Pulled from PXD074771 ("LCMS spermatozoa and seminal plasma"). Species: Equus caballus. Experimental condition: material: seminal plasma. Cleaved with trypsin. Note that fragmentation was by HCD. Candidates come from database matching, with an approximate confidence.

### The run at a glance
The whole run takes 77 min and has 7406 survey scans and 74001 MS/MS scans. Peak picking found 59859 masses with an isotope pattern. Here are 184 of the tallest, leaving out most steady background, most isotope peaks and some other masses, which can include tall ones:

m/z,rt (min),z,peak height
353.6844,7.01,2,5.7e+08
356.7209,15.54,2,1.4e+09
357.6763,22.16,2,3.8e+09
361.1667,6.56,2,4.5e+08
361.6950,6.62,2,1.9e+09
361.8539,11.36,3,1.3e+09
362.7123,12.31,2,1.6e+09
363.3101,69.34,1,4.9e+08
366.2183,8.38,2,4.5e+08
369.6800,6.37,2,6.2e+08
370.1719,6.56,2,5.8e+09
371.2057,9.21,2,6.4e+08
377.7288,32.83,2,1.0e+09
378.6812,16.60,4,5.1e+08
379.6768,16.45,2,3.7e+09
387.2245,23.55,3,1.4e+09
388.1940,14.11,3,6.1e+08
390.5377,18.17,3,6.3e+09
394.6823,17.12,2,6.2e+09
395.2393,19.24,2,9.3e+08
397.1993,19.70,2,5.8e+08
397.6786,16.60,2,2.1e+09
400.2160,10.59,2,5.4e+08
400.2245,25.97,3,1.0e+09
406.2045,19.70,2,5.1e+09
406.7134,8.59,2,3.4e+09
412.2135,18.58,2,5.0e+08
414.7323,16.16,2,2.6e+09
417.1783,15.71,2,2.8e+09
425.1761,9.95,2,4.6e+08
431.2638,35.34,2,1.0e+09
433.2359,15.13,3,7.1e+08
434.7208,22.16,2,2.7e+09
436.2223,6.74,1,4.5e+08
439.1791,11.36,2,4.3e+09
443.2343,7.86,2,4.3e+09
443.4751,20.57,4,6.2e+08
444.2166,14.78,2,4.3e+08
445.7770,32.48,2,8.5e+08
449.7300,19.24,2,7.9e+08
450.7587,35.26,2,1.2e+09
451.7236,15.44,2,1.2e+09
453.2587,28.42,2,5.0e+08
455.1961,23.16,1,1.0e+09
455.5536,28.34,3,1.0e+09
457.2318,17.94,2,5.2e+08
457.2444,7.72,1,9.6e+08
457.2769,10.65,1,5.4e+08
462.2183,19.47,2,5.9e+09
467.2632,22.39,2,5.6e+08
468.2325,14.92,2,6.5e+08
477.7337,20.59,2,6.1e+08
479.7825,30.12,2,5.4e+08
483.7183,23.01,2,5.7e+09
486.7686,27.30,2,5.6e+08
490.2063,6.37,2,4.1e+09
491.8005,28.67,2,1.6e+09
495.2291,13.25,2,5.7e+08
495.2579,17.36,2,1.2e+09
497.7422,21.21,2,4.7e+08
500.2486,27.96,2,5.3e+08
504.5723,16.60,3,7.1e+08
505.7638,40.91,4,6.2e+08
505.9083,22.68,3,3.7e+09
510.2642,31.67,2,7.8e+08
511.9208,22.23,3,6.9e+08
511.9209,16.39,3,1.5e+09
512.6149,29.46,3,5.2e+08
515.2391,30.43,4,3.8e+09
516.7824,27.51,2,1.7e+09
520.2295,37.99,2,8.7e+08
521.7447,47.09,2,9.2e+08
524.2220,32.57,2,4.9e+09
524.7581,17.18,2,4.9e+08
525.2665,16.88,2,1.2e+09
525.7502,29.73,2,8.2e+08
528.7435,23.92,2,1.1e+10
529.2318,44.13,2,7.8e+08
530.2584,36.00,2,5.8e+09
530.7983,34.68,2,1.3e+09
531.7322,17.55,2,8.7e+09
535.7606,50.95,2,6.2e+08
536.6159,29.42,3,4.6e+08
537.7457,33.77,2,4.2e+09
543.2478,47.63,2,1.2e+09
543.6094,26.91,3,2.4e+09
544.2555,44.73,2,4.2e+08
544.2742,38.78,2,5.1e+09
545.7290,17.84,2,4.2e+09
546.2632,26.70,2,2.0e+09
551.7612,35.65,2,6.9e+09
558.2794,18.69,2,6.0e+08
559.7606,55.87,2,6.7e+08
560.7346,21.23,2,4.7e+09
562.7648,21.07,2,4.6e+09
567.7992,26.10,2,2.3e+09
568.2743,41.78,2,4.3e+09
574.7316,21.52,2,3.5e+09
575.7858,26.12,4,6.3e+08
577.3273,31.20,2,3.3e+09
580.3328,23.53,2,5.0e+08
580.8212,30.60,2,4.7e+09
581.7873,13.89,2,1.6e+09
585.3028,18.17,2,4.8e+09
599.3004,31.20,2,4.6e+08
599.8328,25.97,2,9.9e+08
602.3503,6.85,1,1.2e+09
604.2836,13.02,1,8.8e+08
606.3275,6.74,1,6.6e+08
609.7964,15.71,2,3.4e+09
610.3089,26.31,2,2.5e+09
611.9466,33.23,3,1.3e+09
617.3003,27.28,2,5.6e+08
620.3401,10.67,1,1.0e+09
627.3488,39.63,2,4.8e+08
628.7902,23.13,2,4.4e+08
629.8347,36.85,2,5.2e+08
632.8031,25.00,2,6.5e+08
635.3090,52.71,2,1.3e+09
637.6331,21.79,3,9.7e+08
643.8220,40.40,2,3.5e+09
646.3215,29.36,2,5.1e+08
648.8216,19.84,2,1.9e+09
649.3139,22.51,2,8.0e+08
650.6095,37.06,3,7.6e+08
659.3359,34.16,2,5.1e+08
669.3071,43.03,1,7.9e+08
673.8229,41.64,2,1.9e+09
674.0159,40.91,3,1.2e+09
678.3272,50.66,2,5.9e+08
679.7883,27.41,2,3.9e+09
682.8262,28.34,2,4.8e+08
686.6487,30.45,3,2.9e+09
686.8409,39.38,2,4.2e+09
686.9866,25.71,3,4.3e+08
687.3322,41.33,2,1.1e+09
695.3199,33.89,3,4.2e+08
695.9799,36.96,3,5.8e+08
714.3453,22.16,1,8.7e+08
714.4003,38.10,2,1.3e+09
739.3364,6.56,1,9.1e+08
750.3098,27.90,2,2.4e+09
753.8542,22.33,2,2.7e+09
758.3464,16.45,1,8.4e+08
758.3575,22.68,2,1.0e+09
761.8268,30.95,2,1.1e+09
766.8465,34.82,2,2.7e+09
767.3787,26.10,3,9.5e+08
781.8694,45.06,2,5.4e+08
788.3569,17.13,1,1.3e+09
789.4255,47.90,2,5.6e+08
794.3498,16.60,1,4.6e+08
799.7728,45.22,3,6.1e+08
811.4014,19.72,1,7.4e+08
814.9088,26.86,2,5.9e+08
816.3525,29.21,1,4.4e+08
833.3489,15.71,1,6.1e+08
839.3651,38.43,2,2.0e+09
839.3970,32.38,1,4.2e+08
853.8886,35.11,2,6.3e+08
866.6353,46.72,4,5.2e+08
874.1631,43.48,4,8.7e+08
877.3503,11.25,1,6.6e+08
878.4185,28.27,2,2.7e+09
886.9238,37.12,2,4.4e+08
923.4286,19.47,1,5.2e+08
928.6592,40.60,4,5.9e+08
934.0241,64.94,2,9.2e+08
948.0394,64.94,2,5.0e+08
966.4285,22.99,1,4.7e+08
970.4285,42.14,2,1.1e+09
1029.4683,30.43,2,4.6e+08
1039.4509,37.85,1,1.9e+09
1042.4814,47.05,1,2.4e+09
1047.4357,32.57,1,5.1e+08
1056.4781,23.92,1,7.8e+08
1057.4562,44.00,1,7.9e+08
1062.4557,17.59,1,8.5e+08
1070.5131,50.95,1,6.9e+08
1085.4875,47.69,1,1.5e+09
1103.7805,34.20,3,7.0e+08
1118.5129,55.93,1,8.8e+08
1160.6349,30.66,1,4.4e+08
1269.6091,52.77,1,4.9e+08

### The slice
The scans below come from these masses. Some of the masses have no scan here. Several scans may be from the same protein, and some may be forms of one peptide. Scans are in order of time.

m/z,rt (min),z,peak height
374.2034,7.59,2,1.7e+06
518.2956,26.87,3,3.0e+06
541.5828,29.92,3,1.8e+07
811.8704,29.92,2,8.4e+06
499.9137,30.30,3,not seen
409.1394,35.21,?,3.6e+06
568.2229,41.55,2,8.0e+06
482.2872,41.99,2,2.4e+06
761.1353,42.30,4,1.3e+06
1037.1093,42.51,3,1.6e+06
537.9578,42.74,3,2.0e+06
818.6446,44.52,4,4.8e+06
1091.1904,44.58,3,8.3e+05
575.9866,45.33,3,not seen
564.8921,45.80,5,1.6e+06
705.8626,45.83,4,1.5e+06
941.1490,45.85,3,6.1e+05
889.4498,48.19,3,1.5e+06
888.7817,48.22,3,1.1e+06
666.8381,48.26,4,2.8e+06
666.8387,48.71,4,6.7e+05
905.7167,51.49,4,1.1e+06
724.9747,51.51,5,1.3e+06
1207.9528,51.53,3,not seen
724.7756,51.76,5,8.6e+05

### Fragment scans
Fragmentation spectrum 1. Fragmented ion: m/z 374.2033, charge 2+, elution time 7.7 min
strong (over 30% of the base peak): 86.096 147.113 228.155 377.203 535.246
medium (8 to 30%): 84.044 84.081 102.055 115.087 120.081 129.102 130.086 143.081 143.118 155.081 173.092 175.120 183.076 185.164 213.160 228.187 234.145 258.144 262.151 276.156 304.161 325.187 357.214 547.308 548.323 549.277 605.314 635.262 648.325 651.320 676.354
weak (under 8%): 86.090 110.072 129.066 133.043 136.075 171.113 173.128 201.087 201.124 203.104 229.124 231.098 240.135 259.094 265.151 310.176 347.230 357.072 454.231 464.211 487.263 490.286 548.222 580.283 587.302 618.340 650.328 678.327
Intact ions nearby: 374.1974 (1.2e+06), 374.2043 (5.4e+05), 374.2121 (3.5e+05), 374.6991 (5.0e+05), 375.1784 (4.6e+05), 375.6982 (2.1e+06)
ID: VLASDSR
Probability correct: 70%
Other candidates: other [30%]
From: Alpha-N-acetylglucosaminidase (NAGLU, F6V812), if the peptide is right
What each peak is: 86.10 imm L/I, 535.25 y5, 185.16 a2, 262.15 y2, 175.12 y1, 648.33 y6, 213.16 b2, 464.21 y4

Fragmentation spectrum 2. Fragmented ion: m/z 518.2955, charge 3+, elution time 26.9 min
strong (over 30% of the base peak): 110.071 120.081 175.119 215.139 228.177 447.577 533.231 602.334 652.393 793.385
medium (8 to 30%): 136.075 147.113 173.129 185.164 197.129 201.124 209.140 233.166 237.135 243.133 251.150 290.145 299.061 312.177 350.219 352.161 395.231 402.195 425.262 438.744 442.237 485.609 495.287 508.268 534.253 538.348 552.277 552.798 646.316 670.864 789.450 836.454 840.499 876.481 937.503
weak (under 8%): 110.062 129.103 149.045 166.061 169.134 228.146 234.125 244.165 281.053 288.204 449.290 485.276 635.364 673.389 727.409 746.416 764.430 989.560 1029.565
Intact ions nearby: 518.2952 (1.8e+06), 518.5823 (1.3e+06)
ID: VLHVDLSHNLIHR
Probability correct: 99%
Other candidates: none
From: Tsukushi (TSKU, A0A9L0RWP6)
What each peak is: 110.07 imm H, 652.39 y5, 447.58 y11^3, 175.12 y1, 602.33 y10^2, 185.16 a2, 538.35 y4, 350.22 b3, 237.14 internal-HV, 670.86 y11^2, 425.26 y3, 209.14 internal-HV-CO, 552.80 y9^2, 312.18 y2, 395.23 y6^2, 251.15 internal-LH, 201.12 internal-LS, 876.48 y7, 438.74 y7^2, 173.13 internal-LS-CO, 485.61 y12^3 iso1, 508.27 b9^2, 352.16 internal-HVD, 789.45 y6, 495.29 y8^2, 764.43 b7, 727.41 y12^2, 485.28 y12^3, 449.29 b4, 635.36 y5-NH3, 989.56 y8, 746.42 b7-H2O

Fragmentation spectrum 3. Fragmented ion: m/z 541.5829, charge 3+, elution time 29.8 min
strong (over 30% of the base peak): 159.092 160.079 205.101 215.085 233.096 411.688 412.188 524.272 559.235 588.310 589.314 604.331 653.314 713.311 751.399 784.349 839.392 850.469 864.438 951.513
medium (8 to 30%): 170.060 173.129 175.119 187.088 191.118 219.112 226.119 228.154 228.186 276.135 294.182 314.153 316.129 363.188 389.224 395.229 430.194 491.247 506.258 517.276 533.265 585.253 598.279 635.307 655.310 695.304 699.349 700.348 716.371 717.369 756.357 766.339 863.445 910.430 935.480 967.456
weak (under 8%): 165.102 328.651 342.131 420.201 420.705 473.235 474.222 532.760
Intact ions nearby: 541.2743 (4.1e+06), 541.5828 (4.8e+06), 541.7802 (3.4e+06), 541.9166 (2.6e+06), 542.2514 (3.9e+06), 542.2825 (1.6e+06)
ID: ADKDEPGAWEETFK
Probability correct: 99%
Other candidates: none
From: Neutral alpha-glucosidase AB (GANAB, F7C4H8)
What each peak is: 159.09 imm W, 653.31 y5, 839.39 y6, 713.31 b7, 784.35 b8, 524.27 y4, 559.24 b5, 411.69 y6-NH3^2, 395.23 y3, 635.31 y5-H2O, 294.18 y2, 226.12 internal-PGA, 430.19 b4, 967.46 y8, 910.43 y7, 506.26 y4-H2O, 316.13 internal-WE, 756.36 a8, 766.34 b8-H2O, 695.30 b7-H2O, 342.13 internal-DEP, 532.76 y9^2, 328.65 b6^2, 420.20 y6^2
Further peaks fit a co-eluting peptide: MTVFIQTDK (2+), giving 233.10 b2, 363.19 y3, 491.25 y4, 604.33 y5, 751.40 y6, 850.47 y7, 951.51 y8

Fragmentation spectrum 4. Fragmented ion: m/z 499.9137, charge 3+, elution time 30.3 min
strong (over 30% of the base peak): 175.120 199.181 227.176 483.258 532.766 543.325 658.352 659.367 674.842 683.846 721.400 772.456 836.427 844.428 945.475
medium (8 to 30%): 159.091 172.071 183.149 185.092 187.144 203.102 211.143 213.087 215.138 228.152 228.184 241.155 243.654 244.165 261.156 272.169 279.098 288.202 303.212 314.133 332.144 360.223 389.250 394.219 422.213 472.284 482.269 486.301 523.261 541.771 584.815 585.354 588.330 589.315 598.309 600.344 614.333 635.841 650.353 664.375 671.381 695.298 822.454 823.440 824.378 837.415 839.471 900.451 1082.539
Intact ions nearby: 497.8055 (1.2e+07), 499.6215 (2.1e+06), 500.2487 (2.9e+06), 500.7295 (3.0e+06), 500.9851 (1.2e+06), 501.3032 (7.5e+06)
ID: MGNLHTWDGPLTR
Probability correct: 99%
Other candidates: none
From: Alpha-N-acetylglucosaminidase (NAGLU, F6V812)
What each peak is: 175.12 y1, 543.33 y5, 683.85 y12^2, 945.48 y8, 844.43 y7, 658.35 y6, 532.77 y9-H2O^2, 674.84 y12-H2O^2, 541.77 y9^2, 422.21 internal-GNLH, 486.30 y4, 159.09 imm W, 243.65 y4^2, 589.32 y10-H2O^2, 1082.54 y9, 272.17 y5^2, 598.31 y10^2, 389.25 y3

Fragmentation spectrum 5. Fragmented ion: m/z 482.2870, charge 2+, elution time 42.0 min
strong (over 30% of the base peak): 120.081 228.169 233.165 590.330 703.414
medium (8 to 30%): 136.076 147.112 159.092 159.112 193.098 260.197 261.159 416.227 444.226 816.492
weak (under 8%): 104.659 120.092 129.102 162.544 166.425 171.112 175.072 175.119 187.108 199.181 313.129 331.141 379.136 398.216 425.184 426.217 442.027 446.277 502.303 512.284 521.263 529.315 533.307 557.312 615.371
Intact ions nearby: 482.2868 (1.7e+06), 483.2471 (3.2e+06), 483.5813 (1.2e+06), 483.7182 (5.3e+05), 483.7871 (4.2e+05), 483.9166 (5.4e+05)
ID: FLLGSWLK
Probability correct: 99%
Other candidates: none
From: Alpha-N-acetylglucosaminidase (NAGLU, F6V812)
What each peak is: 120.08 imm F, 703.41 y6, 233.17 a2, 590.33 y5, 261.16 b2, 816.49 y7, 159.09 imm W, 260.20 y2, 444.23 internal-LGSW, 147.11 y1, 331.14 internal-GSW, 446.28 y3, 313.13 internal-GSW-H2O, 533.31 y4, 129.10 y1-H2O, 171.11 internal-LG

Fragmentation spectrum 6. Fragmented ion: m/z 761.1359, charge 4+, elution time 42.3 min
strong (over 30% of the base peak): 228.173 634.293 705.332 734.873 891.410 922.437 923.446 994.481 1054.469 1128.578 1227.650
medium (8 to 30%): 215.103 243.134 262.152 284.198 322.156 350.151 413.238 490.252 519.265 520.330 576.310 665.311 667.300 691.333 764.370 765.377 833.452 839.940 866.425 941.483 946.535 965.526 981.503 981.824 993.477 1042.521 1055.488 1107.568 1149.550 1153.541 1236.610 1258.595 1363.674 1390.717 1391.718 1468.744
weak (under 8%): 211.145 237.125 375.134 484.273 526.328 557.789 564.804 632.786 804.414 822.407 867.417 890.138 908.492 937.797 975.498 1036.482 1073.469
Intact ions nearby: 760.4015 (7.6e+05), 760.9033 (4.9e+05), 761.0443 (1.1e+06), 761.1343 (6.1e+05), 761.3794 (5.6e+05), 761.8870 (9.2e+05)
ID: VDC(cam)SGLGPHIMPVPIPLDTTHLDLSSNR
Probability correct: 99%
Other candidates: none
From: Tsukushi (TSKU, A0A9L0RWP6)
What each peak is: 734.87 y13^2, 1128.58 y20^2, 1468.74 y13, 839.94 y15^2, 215.10 b2, 1363.67 b13, 691.33 y6, 1258.60 y11, 490.25 y13^3, 576.31 y5, 981.50 y27^3, 1042.52 y9, 941.48 y8, 375.13 b3, 804.41 y7, 632.79 b12^2, 1036.48 b10
Further peaks fit a co-eluting peptide: GIVLHPQYGYVYWADWASR (3+), giving 262.15 y2, 519.27 y4, 634.29 y5, 705.33 y6, 891.41 y7, 908.49 b8, 965.53 b9, 1054.47 y8, 1153.54 y9, 1227.65 b11, 1390.72 b12

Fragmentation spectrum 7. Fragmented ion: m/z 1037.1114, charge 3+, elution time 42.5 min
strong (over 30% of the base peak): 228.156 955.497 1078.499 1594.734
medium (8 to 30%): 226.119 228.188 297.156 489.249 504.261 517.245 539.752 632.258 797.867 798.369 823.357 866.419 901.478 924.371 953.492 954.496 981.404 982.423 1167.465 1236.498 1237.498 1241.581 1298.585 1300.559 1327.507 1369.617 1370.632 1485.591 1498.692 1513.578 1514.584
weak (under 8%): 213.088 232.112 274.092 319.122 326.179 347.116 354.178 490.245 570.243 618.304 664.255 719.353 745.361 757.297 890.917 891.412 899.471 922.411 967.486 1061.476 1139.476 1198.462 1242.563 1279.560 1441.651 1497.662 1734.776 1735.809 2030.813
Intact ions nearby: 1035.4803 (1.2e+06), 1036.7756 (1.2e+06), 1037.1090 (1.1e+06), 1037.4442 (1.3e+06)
ID: TRDGSDYEGWC(cam)WPGAAGYPDFTNPTMR as its M+2 isotope
Probability correct: 99%
Other candidates: none
From: Neutral alpha-glucosidase AB (GANAB, F7C4H8)
What each peak is: 1078.50 y9, 1594.73 y15, 1298.59 y11, 1514.58 b12 iso1, 1513.58 b12, 1327.51 b11, 539.75 y9^2, 798.37 y15^2 iso1, 1485.59 a12, 866.42 y7, 1370.63 y12 iso1, 1369.62 y12, 226.12 internal-PGA, 1167.47 b10, 981.40 b9, 632.26 b6, 504.26 y4, 797.87 y15^2, 924.37 b8, 517.25 b5, 1241.58 y10, 1236.50 b22-H2O^2, 297.16 internal-PGAA, 347.12 internal-WC(cam), 354.18 internal-PGAAG, 618.30 y5, 719.35 y6, 319.12 internal-WC(cam)-CO, 1497.66 y14, 757.30 b12^2, 891.41 y16^2 iso1, 664.26 b11^2, 213.09 internal-PD, 1139.48 a10, 1061.48 y9-NH3, 890.92 y16^2

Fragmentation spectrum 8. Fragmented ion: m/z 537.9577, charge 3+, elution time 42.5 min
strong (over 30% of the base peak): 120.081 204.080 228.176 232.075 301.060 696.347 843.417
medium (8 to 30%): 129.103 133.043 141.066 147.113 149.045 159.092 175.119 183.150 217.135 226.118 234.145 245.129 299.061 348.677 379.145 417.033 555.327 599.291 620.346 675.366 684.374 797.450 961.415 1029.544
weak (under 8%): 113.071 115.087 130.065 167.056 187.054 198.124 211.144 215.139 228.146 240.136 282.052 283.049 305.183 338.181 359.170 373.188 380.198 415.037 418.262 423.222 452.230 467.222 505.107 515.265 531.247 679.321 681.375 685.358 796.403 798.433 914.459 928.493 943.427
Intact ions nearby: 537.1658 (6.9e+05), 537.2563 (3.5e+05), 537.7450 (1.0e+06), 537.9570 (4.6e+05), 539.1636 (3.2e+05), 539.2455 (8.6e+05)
ID: FPQPLTMLEHLASK
Probability correct: 99%
Other candidates: none
From: Neutral alpha-glucosidase AB (GANAB, F7C4H8)
What each peak is: 120.08 imm F, 217.14 a2, 129.10 y1-H2O, 1029.54 y9, 797.45 y7, 620.35 y11^2, 555.33 y5, 147.11 y1, 245.13 b2, 684.37 b6, 234.15 y2, 675.37 y12-H2O^2, 418.26 y4, 928.49 b8, 452.23 b4-H2O, 685.36 internal-PLTMLE, 373.19 b3, 305.18 y3
Further peaks fit a co-eluting peptide: C(cam)AFPFNYR (2+), giving 175.12 y1, 232.08 b2, 338.18 y2, 379.15 b3, 599.29 y4, 696.35 y5, 843.42 y6, 914.46 y7

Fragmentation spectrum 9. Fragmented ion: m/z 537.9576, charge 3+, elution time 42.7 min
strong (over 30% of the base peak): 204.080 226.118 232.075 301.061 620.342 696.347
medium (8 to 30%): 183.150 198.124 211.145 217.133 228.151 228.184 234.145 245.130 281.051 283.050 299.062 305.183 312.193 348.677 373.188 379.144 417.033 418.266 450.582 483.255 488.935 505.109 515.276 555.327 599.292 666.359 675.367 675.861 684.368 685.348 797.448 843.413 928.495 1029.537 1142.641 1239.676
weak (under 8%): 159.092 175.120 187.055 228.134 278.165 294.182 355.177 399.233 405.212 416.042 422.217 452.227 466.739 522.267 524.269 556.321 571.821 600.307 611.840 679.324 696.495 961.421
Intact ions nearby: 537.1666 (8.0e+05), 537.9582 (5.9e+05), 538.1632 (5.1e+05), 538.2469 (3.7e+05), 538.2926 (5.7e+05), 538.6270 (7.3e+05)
The same precursor as scan 8 and at about the same time. Recurring here: that scan's b8, y2, y3, y4, y5, y7, y9 and y11^2.
ID: FPQPLTMLEHLASK
Probability correct: 99%
Other candidates: none
From: Neutral alpha-glucosidase AB (GANAB, F7C4H8)
What each peak is: 620.34 y11^2, 217.13 a2, 1029.54 y9, 684.37 b6, 797.45 y7, 675.86 y12-NH3^2, 555.33 y5, 675.37 y12-H2O^2, 515.28 y9^2, 245.13 b2, 305.18 y3, 488.94 y13^3, 234.15 y2, 418.27 y4, 1239.68 y11, 666.36 b6-H2O, 928.50 b8, 312.19 internal-PLT, 373.19 b3, 1142.64 y10, 611.84 y11-NH3^2, 399.23 y7^2, 571.82 y10^2, 294.18 internal-PLT-H2O, 278.17 y5^2, 452.23 b4-H2O, 556.32 internal-PLTML, 355.18 b3-H2O
Further peaks fit a co-eluting peptide: C(cam)AFPFNYR (2+), giving 175.12 y1, 232.08 b2, 379.14 b3, 599.29 y4, 696.35 y5, 843.41 y6

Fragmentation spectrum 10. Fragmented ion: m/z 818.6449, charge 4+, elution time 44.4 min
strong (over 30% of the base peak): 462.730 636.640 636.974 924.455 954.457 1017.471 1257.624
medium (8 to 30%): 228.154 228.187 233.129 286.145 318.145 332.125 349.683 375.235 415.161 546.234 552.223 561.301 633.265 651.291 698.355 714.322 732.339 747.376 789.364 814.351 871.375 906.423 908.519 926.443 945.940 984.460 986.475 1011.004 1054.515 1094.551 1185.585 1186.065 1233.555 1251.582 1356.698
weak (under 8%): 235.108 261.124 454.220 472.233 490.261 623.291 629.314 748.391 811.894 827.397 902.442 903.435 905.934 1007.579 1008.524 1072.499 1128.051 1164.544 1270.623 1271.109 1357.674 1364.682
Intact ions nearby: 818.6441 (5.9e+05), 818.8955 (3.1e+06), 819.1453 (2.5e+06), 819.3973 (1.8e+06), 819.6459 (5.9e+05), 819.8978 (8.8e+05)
ID: PYGPMSVGLDFSLPGMEHVYGIPEHADSLR
Probability correct: 99%
Other candidates: none
From: Neutral alpha-glucosidase AB (GANAB, F7C4H8)
What each peak is: 954.46 y17^2, 924.46 y8, 636.97 y17^3 iso1, 462.73 y8^2, 636.64 y17^3, 1257.62 y11, 1017.47 b10, 651.29 internal-PGMEHV, 546.23 b5, 375.24 y3, 1233.56 b12-H2O, 1094.55 y10, 349.68 y6^2, 233.13 a2, 732.34 b7, 561.30 y5, 552.22 internal-PGMEH, 633.27 b6, 698.36 y6, 1054.52 y19^2, 747.38 y13^2, 714.32 b7-H2O, 1356.70 y12, 789.36 b8, 945.94 y17-NH3^2, 1251.58 b12, 318.15 b3, 1011.00 y18^2, 261.12 b2, 235.11 internal-FS, 902.44 b9, 905.93 y16^2, 1128.05 y20^2, 490.26 y4, 629.31 y11^2, 1164.54 b11, 1270.62 y23^2, 827.40 y7, 811.89 y14^2, 454.22 y8-NH3^2

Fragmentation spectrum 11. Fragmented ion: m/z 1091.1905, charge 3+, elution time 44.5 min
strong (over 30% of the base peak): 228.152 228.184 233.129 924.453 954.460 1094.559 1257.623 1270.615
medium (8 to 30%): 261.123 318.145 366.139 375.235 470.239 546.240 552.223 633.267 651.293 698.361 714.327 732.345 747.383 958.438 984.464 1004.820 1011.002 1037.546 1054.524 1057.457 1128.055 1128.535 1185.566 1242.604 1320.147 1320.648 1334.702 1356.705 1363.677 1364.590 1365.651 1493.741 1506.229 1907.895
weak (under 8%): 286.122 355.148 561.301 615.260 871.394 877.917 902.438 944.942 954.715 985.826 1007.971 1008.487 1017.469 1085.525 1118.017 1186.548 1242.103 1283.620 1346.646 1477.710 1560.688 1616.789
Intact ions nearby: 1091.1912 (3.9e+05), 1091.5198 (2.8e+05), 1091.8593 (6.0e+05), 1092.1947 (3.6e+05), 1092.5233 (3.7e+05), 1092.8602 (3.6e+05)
Same neutral mass as scan 10, in a different charge state and at about the same time. Recurring here: scan 10's y11, y12, y13^2, y17^2, y18^2, y19^2, y20^2 and y23^2.
ID: PYGPMSVGLDFSLPGMEHVYGIPEHADSLR
Probability correct: 99%
Other candidates: none
From: Neutral alpha-glucosidase AB (GANAB, F7C4H8)
What each peak is: 924.45 y8, 1257.62 y11, 954.46 y17^2, 1270.62 y23^2, 1094.56 y10, 233.13 a2, 1907.90 y17, 1320.65 y24^2 iso1, 375.24 y3, 1356.71 y12, 318.15 b3, 1506.23 y28^2, 714.33 b7-H2O, 1128.06 y20^2, 546.24 b5, 958.44 b18^2, 747.38 y13^2, 1320.15 y24^2, 1242.60 y22^2 iso1, 1493.74 y13, 1185.57 y21^2, 1363.68 y25^2, 651.29 internal-PGMEHV, 261.12 b2, 698.36 y6, 1054.52 y19^2, 732.35 b7, 552.22 internal-PGMEH, 1011.00 y18^2, 1037.55 y9, 633.27 b6, 561.30 y5, 1346.65 b13-H2O, 1085.53 precursor-NH3^3, 286.12 internal-GPM, 615.26 b6-H2O, 1007.97 b19^2, 1017.47 b10, 1118.02 b21^2, 902.44 b9, 1477.71 y27^2, 1242.10 y22^2

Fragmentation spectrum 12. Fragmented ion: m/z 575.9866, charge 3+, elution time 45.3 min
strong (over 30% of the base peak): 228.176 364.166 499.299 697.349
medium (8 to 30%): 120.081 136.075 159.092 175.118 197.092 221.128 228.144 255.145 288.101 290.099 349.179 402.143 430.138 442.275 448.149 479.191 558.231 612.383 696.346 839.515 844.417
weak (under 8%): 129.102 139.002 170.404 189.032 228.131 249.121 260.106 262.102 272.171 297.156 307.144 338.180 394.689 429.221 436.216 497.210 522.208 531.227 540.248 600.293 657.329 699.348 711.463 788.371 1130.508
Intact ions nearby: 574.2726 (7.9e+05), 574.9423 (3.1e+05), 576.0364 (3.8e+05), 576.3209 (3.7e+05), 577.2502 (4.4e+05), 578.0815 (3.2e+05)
ID: TFWGPAQVGAVLGAVPR
Probability correct: 99%
Other candidates: none
From: Alpha-N-acetylglucosaminidase (NAGLU, F6V812)
What each peak is: 499.30 y5, 612.38 y6, 839.52 y9, 120.08 imm F, 221.13 a2, 255.15 y2-NH3, 175.12 y1, 159.09 imm W, 442.28 y4, 272.17 y2, 297.16 internal-PAQ, 249.12 b2, 228.13 internal-VGA, 788.37 b7

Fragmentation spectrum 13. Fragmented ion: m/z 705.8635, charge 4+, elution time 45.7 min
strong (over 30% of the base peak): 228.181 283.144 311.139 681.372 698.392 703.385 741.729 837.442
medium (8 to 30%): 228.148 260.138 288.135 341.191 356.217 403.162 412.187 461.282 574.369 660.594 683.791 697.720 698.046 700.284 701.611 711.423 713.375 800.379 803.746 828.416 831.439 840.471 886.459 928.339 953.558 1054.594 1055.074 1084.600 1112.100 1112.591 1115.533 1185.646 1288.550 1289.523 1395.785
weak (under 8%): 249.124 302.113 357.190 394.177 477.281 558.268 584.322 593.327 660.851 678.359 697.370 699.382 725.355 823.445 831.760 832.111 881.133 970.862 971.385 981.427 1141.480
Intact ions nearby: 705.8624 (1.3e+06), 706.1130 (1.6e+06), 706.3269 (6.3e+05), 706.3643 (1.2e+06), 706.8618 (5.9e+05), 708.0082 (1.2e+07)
ID: YFTWDPSRFPQPLTMLEHLASKR
Probability correct: 99%
Other candidates: none
From: Neutral alpha-glucosidase AB (GANAB, F7C4H8)
What each peak is: 283.14 a2, 703.39 y18^3, 837.44 y21^3, 698.39 y12^2, 311.14 b2, 741.73 y19^3, 1054.59 y18^2, 840.47 y7, 803.75 y20^3, 711.42 y6, 1185.65 y10, 574.37 y5, 461.28 y4, 260.14 internal-TW-CO, 953.56 y8, 356.22 y6^2, 403.16 internal-TWD, 713.38 internal-PSRFPQ, 412.19 b3, 1115.53 b18-NH3^2, 288.14 internal-TW, 1395.79 y12, 1112.10 y19^2, 1084.60 y9, 701.61 precursor-NH3^4, 886.46 y22^3, 477.28 y8^2, 394.18 b3-H2O, 584.32 y10-H2O^2, 249.12 internal-FT, 593.33 y10^2, 823.45 y7-NH3, 302.11 internal-WD

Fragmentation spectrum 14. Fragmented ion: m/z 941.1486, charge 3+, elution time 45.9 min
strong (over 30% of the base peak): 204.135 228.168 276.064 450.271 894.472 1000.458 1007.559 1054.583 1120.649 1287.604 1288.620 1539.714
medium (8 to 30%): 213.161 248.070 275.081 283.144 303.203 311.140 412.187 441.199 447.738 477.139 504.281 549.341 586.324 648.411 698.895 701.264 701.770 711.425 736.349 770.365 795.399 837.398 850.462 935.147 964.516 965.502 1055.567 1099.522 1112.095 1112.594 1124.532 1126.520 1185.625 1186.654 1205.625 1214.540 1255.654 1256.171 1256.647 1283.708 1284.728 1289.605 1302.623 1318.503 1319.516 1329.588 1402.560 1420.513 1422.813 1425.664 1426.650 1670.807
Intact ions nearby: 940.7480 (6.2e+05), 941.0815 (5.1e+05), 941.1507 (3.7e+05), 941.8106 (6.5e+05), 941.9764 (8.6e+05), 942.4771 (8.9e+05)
ID: YFTWDPSRFPQPLTMLEHLASKR as its M+1 isotope
Probability correct: 90%
Other candidates: none
From: Neutral alpha-glucosidase AB (GANAB, F7C4H8)
What each peak is: 1054.58 y18^2, 283.14 a2, 311.14 b2, 1185.63 y10, 1112.59 y19^2 iso1, 1255.65 y21^2, 711.43 y6, 412.19 b3, 1425.66 b11, 935.15 precursor-NH3^3, 1112.10 y19^2

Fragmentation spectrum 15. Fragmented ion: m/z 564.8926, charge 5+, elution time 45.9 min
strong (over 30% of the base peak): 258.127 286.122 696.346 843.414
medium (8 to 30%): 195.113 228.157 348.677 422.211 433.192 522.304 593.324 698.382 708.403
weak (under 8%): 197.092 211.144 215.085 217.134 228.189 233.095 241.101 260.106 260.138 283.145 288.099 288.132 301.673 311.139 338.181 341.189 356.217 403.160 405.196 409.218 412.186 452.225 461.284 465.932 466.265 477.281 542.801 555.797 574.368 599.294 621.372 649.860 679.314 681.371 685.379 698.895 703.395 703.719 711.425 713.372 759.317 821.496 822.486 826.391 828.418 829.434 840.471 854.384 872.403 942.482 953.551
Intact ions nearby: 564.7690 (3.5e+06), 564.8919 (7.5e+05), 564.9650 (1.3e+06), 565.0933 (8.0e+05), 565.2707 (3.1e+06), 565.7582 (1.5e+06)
Same neutral mass as scan 13, in a different charge state and at about the same time. The peaks in common include that scan's y4, y5, y6, y6^2, y7, y8, y8^2 and y10^2.
ID: YFTWDPSRFPQPLTMLEHLASKR
Probability correct: 90%
Other candidates: none
From: Neutral alpha-glucosidase AB (GANAB, F7C4H8)
What each peak is: 593.32 y10^2, 283.15 a2, 711.43 y6, 477.28 y8^2, 311.14 b2, 461.28 y4, 840.47 y7, 412.19 b3, 574.37 y5, 542.80 y9^2, 466.27 y12^3 iso1, 649.86 y11^2, 465.93 y12^3, 356.22 y6^2, 953.55 y8

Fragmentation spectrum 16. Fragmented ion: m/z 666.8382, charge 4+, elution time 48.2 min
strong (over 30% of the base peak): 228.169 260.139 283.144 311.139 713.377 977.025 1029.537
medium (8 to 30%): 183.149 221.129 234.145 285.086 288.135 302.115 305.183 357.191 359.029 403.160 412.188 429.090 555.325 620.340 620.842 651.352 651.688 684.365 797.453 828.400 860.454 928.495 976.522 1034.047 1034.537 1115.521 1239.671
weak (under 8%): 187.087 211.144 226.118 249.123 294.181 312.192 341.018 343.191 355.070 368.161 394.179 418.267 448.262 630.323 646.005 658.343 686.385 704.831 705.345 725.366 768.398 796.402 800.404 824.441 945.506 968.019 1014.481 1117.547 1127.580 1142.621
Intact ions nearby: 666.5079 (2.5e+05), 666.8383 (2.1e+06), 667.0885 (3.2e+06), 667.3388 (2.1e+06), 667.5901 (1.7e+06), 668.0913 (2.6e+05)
Relative to scan 13, the neutral mass is about 156.10 Da lighter. Recurring here: that scan's b2 and b3. Shifted by that mass: scan 13's y4 to 305.18 (y3 here), y5 to 418.27 (y4 here), y6 to 555.33 (y5 here), y7 to 684.37 (y6 here), y8 to 797.45 (y7 here).
ID: YFTWDPSRFPQPLTMLEHLASK
Probability correct: 99%
Other candidates: none
From: Neutral alpha-glucosidase AB (GANAB, F7C4H8)
What each peak is: 283.14 a2, 311.14 b2, 1029.54 y9, 260.14 internal-TW-CO, 713.38 internal-PSRFPQ, 976.52 y17^2, 288.14 internal-TW, 928.50 y8, 1239.67 y11, 684.37 y6, 797.45 y7, 403.16 internal-TWD, 620.84 y11^2 iso1, 1115.52 b18-NH3^2, 651.69 y17^3 iso1, 620.34 y11^2, 555.33 y5, 1034.05 y18^2, 302.12 internal-WD, 412.19 b3, 305.18 y3, 183.15 internal-PL-CO, 651.35 y17^3, 234.15 y2, 221.13 internal-FT-CO, 418.27 y4, 1142.62 y10, 249.12 internal-FT, 211.14 internal-PL, 968.02 y17-NH3^2, 294.18 internal-PLT-H2O, 312.19 internal-PLT, 704.83 b11-NH3^2, 226.12 internal-PQ, 394.18 b3-H2O

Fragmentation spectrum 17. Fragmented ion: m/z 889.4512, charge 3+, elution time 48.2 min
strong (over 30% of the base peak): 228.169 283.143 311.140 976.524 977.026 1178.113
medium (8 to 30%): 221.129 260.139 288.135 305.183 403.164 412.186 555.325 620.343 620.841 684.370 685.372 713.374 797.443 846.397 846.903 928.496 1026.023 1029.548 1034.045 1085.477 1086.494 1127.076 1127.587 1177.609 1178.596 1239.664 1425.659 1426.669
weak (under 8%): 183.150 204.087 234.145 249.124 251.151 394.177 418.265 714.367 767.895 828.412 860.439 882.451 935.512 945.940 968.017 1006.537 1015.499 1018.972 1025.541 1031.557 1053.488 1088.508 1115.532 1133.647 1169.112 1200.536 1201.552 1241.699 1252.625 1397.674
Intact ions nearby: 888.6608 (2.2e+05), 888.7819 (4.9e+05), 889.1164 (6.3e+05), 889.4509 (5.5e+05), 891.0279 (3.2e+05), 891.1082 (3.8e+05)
ID: YFTWDPSRFPQPLTMLEHLASK as its M+2 isotope
Probability correct: 99%
Other candidates: none
From: Neutral alpha-glucosidase AB (GANAB, F7C4H8)
What each peak is: 977.03 y17^2 iso1, 976.52 y17^2, 283.14 a2, 1178.11 y20^2 iso1, 311.14 b2, 1239.66 y11, 1029.55 y9, 1127.59 y19^2 iso1, 412.19 b3, 1177.61 y20^2, 713.37 internal-PSRFPQ, 1034.05 y18^2, 221.13 internal-FT-CO, 620.84 y11^2 iso1, 1426.67 b11 iso1, 555.33 y5, 1425.66 b11, 1127.08 y19^2, 403.16 internal-TWD, 685.37 y6 iso1, 684.37 y6, 260.14 internal-TW-CO, 288.14 internal-TW, 797.44 y7, 620.34 y11^2, 928.50 y8, 305.18 y3, 968.02 y17-NH3^2, 1115.53 b18-NH3^2, 394.18 b3-H2O, 418.27 y4, 249.12 internal-FT, 1025.54 y18-NH3^2, 1200.54 b9, 234.15 y2, 251.15 internal-HL, 1397.67 a11, 1053.49 b8

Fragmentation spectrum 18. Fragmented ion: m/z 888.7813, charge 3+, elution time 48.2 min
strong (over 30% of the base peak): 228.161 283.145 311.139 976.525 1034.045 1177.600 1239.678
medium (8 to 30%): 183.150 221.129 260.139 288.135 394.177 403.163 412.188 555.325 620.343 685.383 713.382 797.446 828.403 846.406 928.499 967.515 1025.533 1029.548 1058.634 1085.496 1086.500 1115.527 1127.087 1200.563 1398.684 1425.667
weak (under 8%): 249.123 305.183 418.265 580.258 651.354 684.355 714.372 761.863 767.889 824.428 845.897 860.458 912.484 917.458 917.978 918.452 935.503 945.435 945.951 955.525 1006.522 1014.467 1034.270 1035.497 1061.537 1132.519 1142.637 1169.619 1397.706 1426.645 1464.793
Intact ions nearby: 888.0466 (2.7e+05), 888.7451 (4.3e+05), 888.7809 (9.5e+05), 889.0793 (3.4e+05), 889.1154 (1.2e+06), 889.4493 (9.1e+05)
The same neutral mass as scan 16, at another charge and at about the same time. Recurring here: that scan's y7, y8, y9, y10, y11, y11^2, y17^2 and y18^2.
ID: YFTWDPSRFPQPLTMLEHLASK
Probability correct: 99%
Other candidates: none
From: Neutral alpha-glucosidase AB (GANAB, F7C4H8)
What each peak is: 976.53 y17^2, 283.15 a2, 311.14 b2, 1239.68 y11, 1177.60 y20^2, 1034.05 y18^2, 412.19 b3, 1029.55 y9, 1127.09 y19^2, 403.16 internal-TWD, 928.50 y8, 221.13 internal-FT-CO, 555.33 y5, 1425.67 b11, 620.34 y11^2, 260.14 internal-TW-CO, 288.14 internal-TW, 1025.53 y18-NH3^2, 1115.53 b18-NH3^2, 967.52 y17-H2O^2, 797.45 y7, 394.18 b3-H2O, 1200.56 b9, 684.36 y6, 418.27 y4, 1142.64 y10, 249.12 internal-FT, 305.18 y3, 1464.79 y13, 761.86 b12^2, 580.26 b4-H2O

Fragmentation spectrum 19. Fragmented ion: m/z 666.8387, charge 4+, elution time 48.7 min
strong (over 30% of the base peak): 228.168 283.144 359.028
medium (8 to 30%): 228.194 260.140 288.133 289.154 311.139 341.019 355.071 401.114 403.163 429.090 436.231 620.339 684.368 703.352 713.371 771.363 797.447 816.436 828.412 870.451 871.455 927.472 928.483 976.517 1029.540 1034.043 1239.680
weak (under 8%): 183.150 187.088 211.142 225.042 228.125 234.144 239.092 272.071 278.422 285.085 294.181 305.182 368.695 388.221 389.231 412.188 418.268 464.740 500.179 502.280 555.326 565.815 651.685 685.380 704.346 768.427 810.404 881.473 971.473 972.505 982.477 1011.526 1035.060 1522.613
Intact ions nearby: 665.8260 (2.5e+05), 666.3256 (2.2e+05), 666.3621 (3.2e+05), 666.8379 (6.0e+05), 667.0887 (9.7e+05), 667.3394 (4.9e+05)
Same precursor as scan 16. Recurring here: scan 16's y6, y7, y8, y9, y11, y11^2, y17^2 and y18^2.
ID: YFTWDPSRFPQPLTMLEHLASK
Probability correct: 99%
Other candidates: none
From: Neutral alpha-glucosidase AB (GANAB, F7C4H8)
What each peak is: 283.14 a2, 928.48 y8, 1029.54 y9, 976.52 y17^2, 713.37 internal-PSRFPQ, 311.14 b2, 620.34 y11^2, 403.16 internal-TWD, 1239.68 y11, 797.45 y7, 1034.04 y18^2, 684.37 y6, 555.33 y5, 412.19 b3, 418.27 y4, 234.14 y2, 305.18 y3, 982.48 b16-NH3^2, 1011.53 y9-H2O

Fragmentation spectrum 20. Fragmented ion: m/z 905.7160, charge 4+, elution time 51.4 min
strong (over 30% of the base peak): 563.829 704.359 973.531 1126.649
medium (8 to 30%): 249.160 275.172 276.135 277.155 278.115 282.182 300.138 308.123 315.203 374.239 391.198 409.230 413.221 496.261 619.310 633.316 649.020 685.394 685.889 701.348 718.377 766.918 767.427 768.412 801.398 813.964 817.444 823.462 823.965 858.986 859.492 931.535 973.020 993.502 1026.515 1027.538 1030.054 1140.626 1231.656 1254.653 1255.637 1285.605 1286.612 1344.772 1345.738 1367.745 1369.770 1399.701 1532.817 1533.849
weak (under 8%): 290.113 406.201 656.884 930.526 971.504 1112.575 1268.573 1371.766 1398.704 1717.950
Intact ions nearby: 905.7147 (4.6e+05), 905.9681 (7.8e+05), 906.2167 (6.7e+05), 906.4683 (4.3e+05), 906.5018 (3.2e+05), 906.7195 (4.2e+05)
ID: LYNLDVFQYELYNPMALYGSVPVLLAHSPHR
Probability correct: 99%
Other candidates: none
From: Neutral alpha-glucosidase AB (GANAB, F7C4H8)
What each peak is: 1126.65 y10, 563.83 y10^2, 704.36 y6, 496.26 y4, 766.92 y14^2, 973.02 y18^2, 391.20 b3, 300.14 internal-PMA, 633.32 y5, 859.49 y16^2 iso1, 249.16 a2, 718.38 b6, 1369.77 y13, 823.97 y15^2 iso1, 409.23 y3, 858.99 y16^2, 1286.61 b10 iso1, 278.12 internal-YN, 1532.82 y14, 685.39 y13^2, 649.02 y18^3, 276.14 internal-FQ, 277.16 b2, 1285.61 b10, 993.50 b8, 817.44 y7, 619.31 b5, 823.46 y15^2, 1030.05 y19^2, 413.22 internal-PMAL, 1399.70 b11 iso1, 308.12 internal-YGS, 701.35 b6-NH3, 930.53 y8, 1398.70 b11, 290.11 internal-YGS-H2O, 1268.57 b10-NH3, 656.88 y12^2, 406.20 internal-YEL

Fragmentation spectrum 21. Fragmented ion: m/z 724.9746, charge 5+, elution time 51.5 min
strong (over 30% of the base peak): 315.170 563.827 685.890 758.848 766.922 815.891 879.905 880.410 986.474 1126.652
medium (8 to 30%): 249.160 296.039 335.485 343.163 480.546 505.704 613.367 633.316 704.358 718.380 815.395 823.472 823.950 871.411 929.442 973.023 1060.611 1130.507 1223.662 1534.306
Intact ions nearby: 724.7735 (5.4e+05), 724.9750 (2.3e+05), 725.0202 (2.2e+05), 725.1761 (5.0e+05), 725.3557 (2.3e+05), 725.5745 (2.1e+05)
ID: LYNLDVFQYELYNPMALYGSVPVLLAHSPHR as its M+1 isotope
Probability correct: 90%
Other candidates: none
From: Neutral alpha-glucosidase AB (GANAB, F7C4H8)
What each peak is: 1126.65 y10, 563.83 y10^2, 766.92 y14^2, 1223.66 y22-H2O^2, 973.02 y18^2, 633.32 y5, 343.16 internal-NLD, 718.38 b6, 704.36 y6, 823.47 y15^2, 613.37 y11^2, 249.16 a2

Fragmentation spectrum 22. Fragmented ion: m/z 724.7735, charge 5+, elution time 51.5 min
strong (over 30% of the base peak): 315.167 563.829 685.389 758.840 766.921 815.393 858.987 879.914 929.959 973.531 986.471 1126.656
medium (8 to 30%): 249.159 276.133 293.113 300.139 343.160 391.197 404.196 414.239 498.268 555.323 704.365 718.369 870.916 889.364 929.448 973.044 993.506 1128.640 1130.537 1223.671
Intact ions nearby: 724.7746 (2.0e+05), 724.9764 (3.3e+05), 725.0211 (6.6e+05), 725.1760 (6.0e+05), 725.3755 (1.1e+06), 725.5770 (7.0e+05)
Same neutral mass as scan 20, in a different charge state and at about the same time. Recurring here: that scan's b6, b8, y6, y10, y10^2, y13^2, y14^2 and y16^2.
ID: LYNLDVFQYELYNPMALYGSVPVLLAHSPHR
Probability correct: 90%
Other candidates: none
From: Neutral alpha-glucosidase AB (GANAB, F7C4H8)
What each peak is: 563.83 y10^2, 1126.66 y10, 685.39 y13^2, 766.92 y14^2, 858.99 y16^2, 718.37 b6, 249.16 a2, 300.14 internal-PMA, 704.37 y6, 993.51 b8, 391.20 b3, 555.32 y10-NH3^2, 973.04 y18^2, 343.16 internal-NLD

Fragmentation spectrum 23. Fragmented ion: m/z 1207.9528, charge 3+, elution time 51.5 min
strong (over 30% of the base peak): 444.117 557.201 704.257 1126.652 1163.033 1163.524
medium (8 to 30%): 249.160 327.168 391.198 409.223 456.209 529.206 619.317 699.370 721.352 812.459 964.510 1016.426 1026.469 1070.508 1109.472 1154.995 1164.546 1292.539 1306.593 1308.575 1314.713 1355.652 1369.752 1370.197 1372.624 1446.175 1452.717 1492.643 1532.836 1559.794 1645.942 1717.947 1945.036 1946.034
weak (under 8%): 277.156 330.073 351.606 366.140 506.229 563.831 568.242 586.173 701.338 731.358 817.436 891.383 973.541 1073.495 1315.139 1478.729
ID: LYNLDVFQYELYNPMALYGSVPVLLAHSPHR as its M+2 isotope
Probability correct: 90%
Other candidates: none
From: Neutral alpha-glucosidase AB (GANAB, F7C4H8)
What each peak is: 1126.65 y10, 1369.75 y13, 391.20 b3, 1532.84 y14, 619.32 b5, 1946.03 y18 iso1, 249.16 a2, 409.22 y3, 1945.04 y18, 1645.94 y15, 964.51 y18-NH3^2, 563.83 y10^2, 701.34 b6-NH3, 277.16 b2, 506.23 internal-YNLD, 568.24 internal-FQYE, 817.44 y7

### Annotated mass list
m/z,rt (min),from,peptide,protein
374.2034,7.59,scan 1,VLASDSR (uncertain),"NAGLU, if the peptide is right"
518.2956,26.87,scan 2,VLHVDLSHNLIHR,TSKU
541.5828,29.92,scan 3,ADKDEPGAWEETFK,GANAB
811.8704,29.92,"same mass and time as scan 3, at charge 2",ADKDEPGAWEETFK,GANAB
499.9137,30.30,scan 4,MGNLHTWDGPLTR,NAGLU
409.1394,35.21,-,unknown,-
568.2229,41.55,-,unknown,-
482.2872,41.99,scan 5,FLLGSWLK,NAGLU
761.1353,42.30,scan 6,VDC(cam)SGLGPHIMPVPIPLDTTHLDLSSNR,TSKU
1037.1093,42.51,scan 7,TRDGSDYEGWC(cam)WPGAAGYPDFTNPTMR as its M+2 isotope,GANAB
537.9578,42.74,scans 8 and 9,FPQPLTMLEHLASK,GANAB
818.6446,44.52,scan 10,PYGPMSVGLDFSLPGMEHVYGIPEHADSLR,GANAB
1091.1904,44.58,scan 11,PYGPMSVGLDFSLPGMEHVYGIPEHADSLR,GANAB
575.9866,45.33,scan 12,TFWGPAQVGAVLGAVPR,NAGLU
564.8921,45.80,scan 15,YFTWDPSRFPQPLTMLEHLASKR,GANAB
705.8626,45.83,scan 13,YFTWDPSRFPQPLTMLEHLASKR,GANAB
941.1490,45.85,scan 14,YFTWDPSRFPQPLTMLEHLASKR as its M+1 isotope,GANAB
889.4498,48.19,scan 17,YFTWDPSRFPQPLTMLEHLASK as its M+2 isotope,GANAB
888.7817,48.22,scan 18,YFTWDPSRFPQPLTMLEHLASK,GANAB
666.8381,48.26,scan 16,YFTWDPSRFPQPLTMLEHLASK,GANAB
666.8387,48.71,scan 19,YFTWDPSRFPQPLTMLEHLASK,GANAB
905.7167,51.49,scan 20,LYNLDVFQYELYNPMALYGSVPVLLAHSPHR,GANAB
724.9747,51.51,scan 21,LYNLDVFQYELYNPMALYGSVPVLLAHSPHR as its M+1 isotope,GANAB
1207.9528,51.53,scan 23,LYNLDVFQYELYNPMALYGSVPVLLAHSPHR as its M+2 isotope,GANAB
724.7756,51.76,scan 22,LYNLDVFQYELYNPMALYGSVPVLLAHSPHR,GANAB

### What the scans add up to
- Scans 2 and 6: 2 peptides of Tsukushi (TSKU, A0A9L0RWP6). These scans cover residues 102-129 and 219-231 of its 413 residues.
- Scans 3, 7, 8, 9, 10, 11, 13, 14, 15, 16, 17, 18, 19, 20, 21, 22 and 23: 7 peptides of Neutral alpha-glucosidase AB (GANAB, F7C4H8). These scans cover residues 240-253, 260-289, 301-331, 460-482 and 514-540 of its 966 residues.
- Scans 4, 5 and 12: 3 peptides of Alpha-N-acetylglucosaminidase (NAGLU, F6V812). These scans cover residues 205-217, 360-376 and 617-624 of its 751 residues. Scan 1 may belong here too.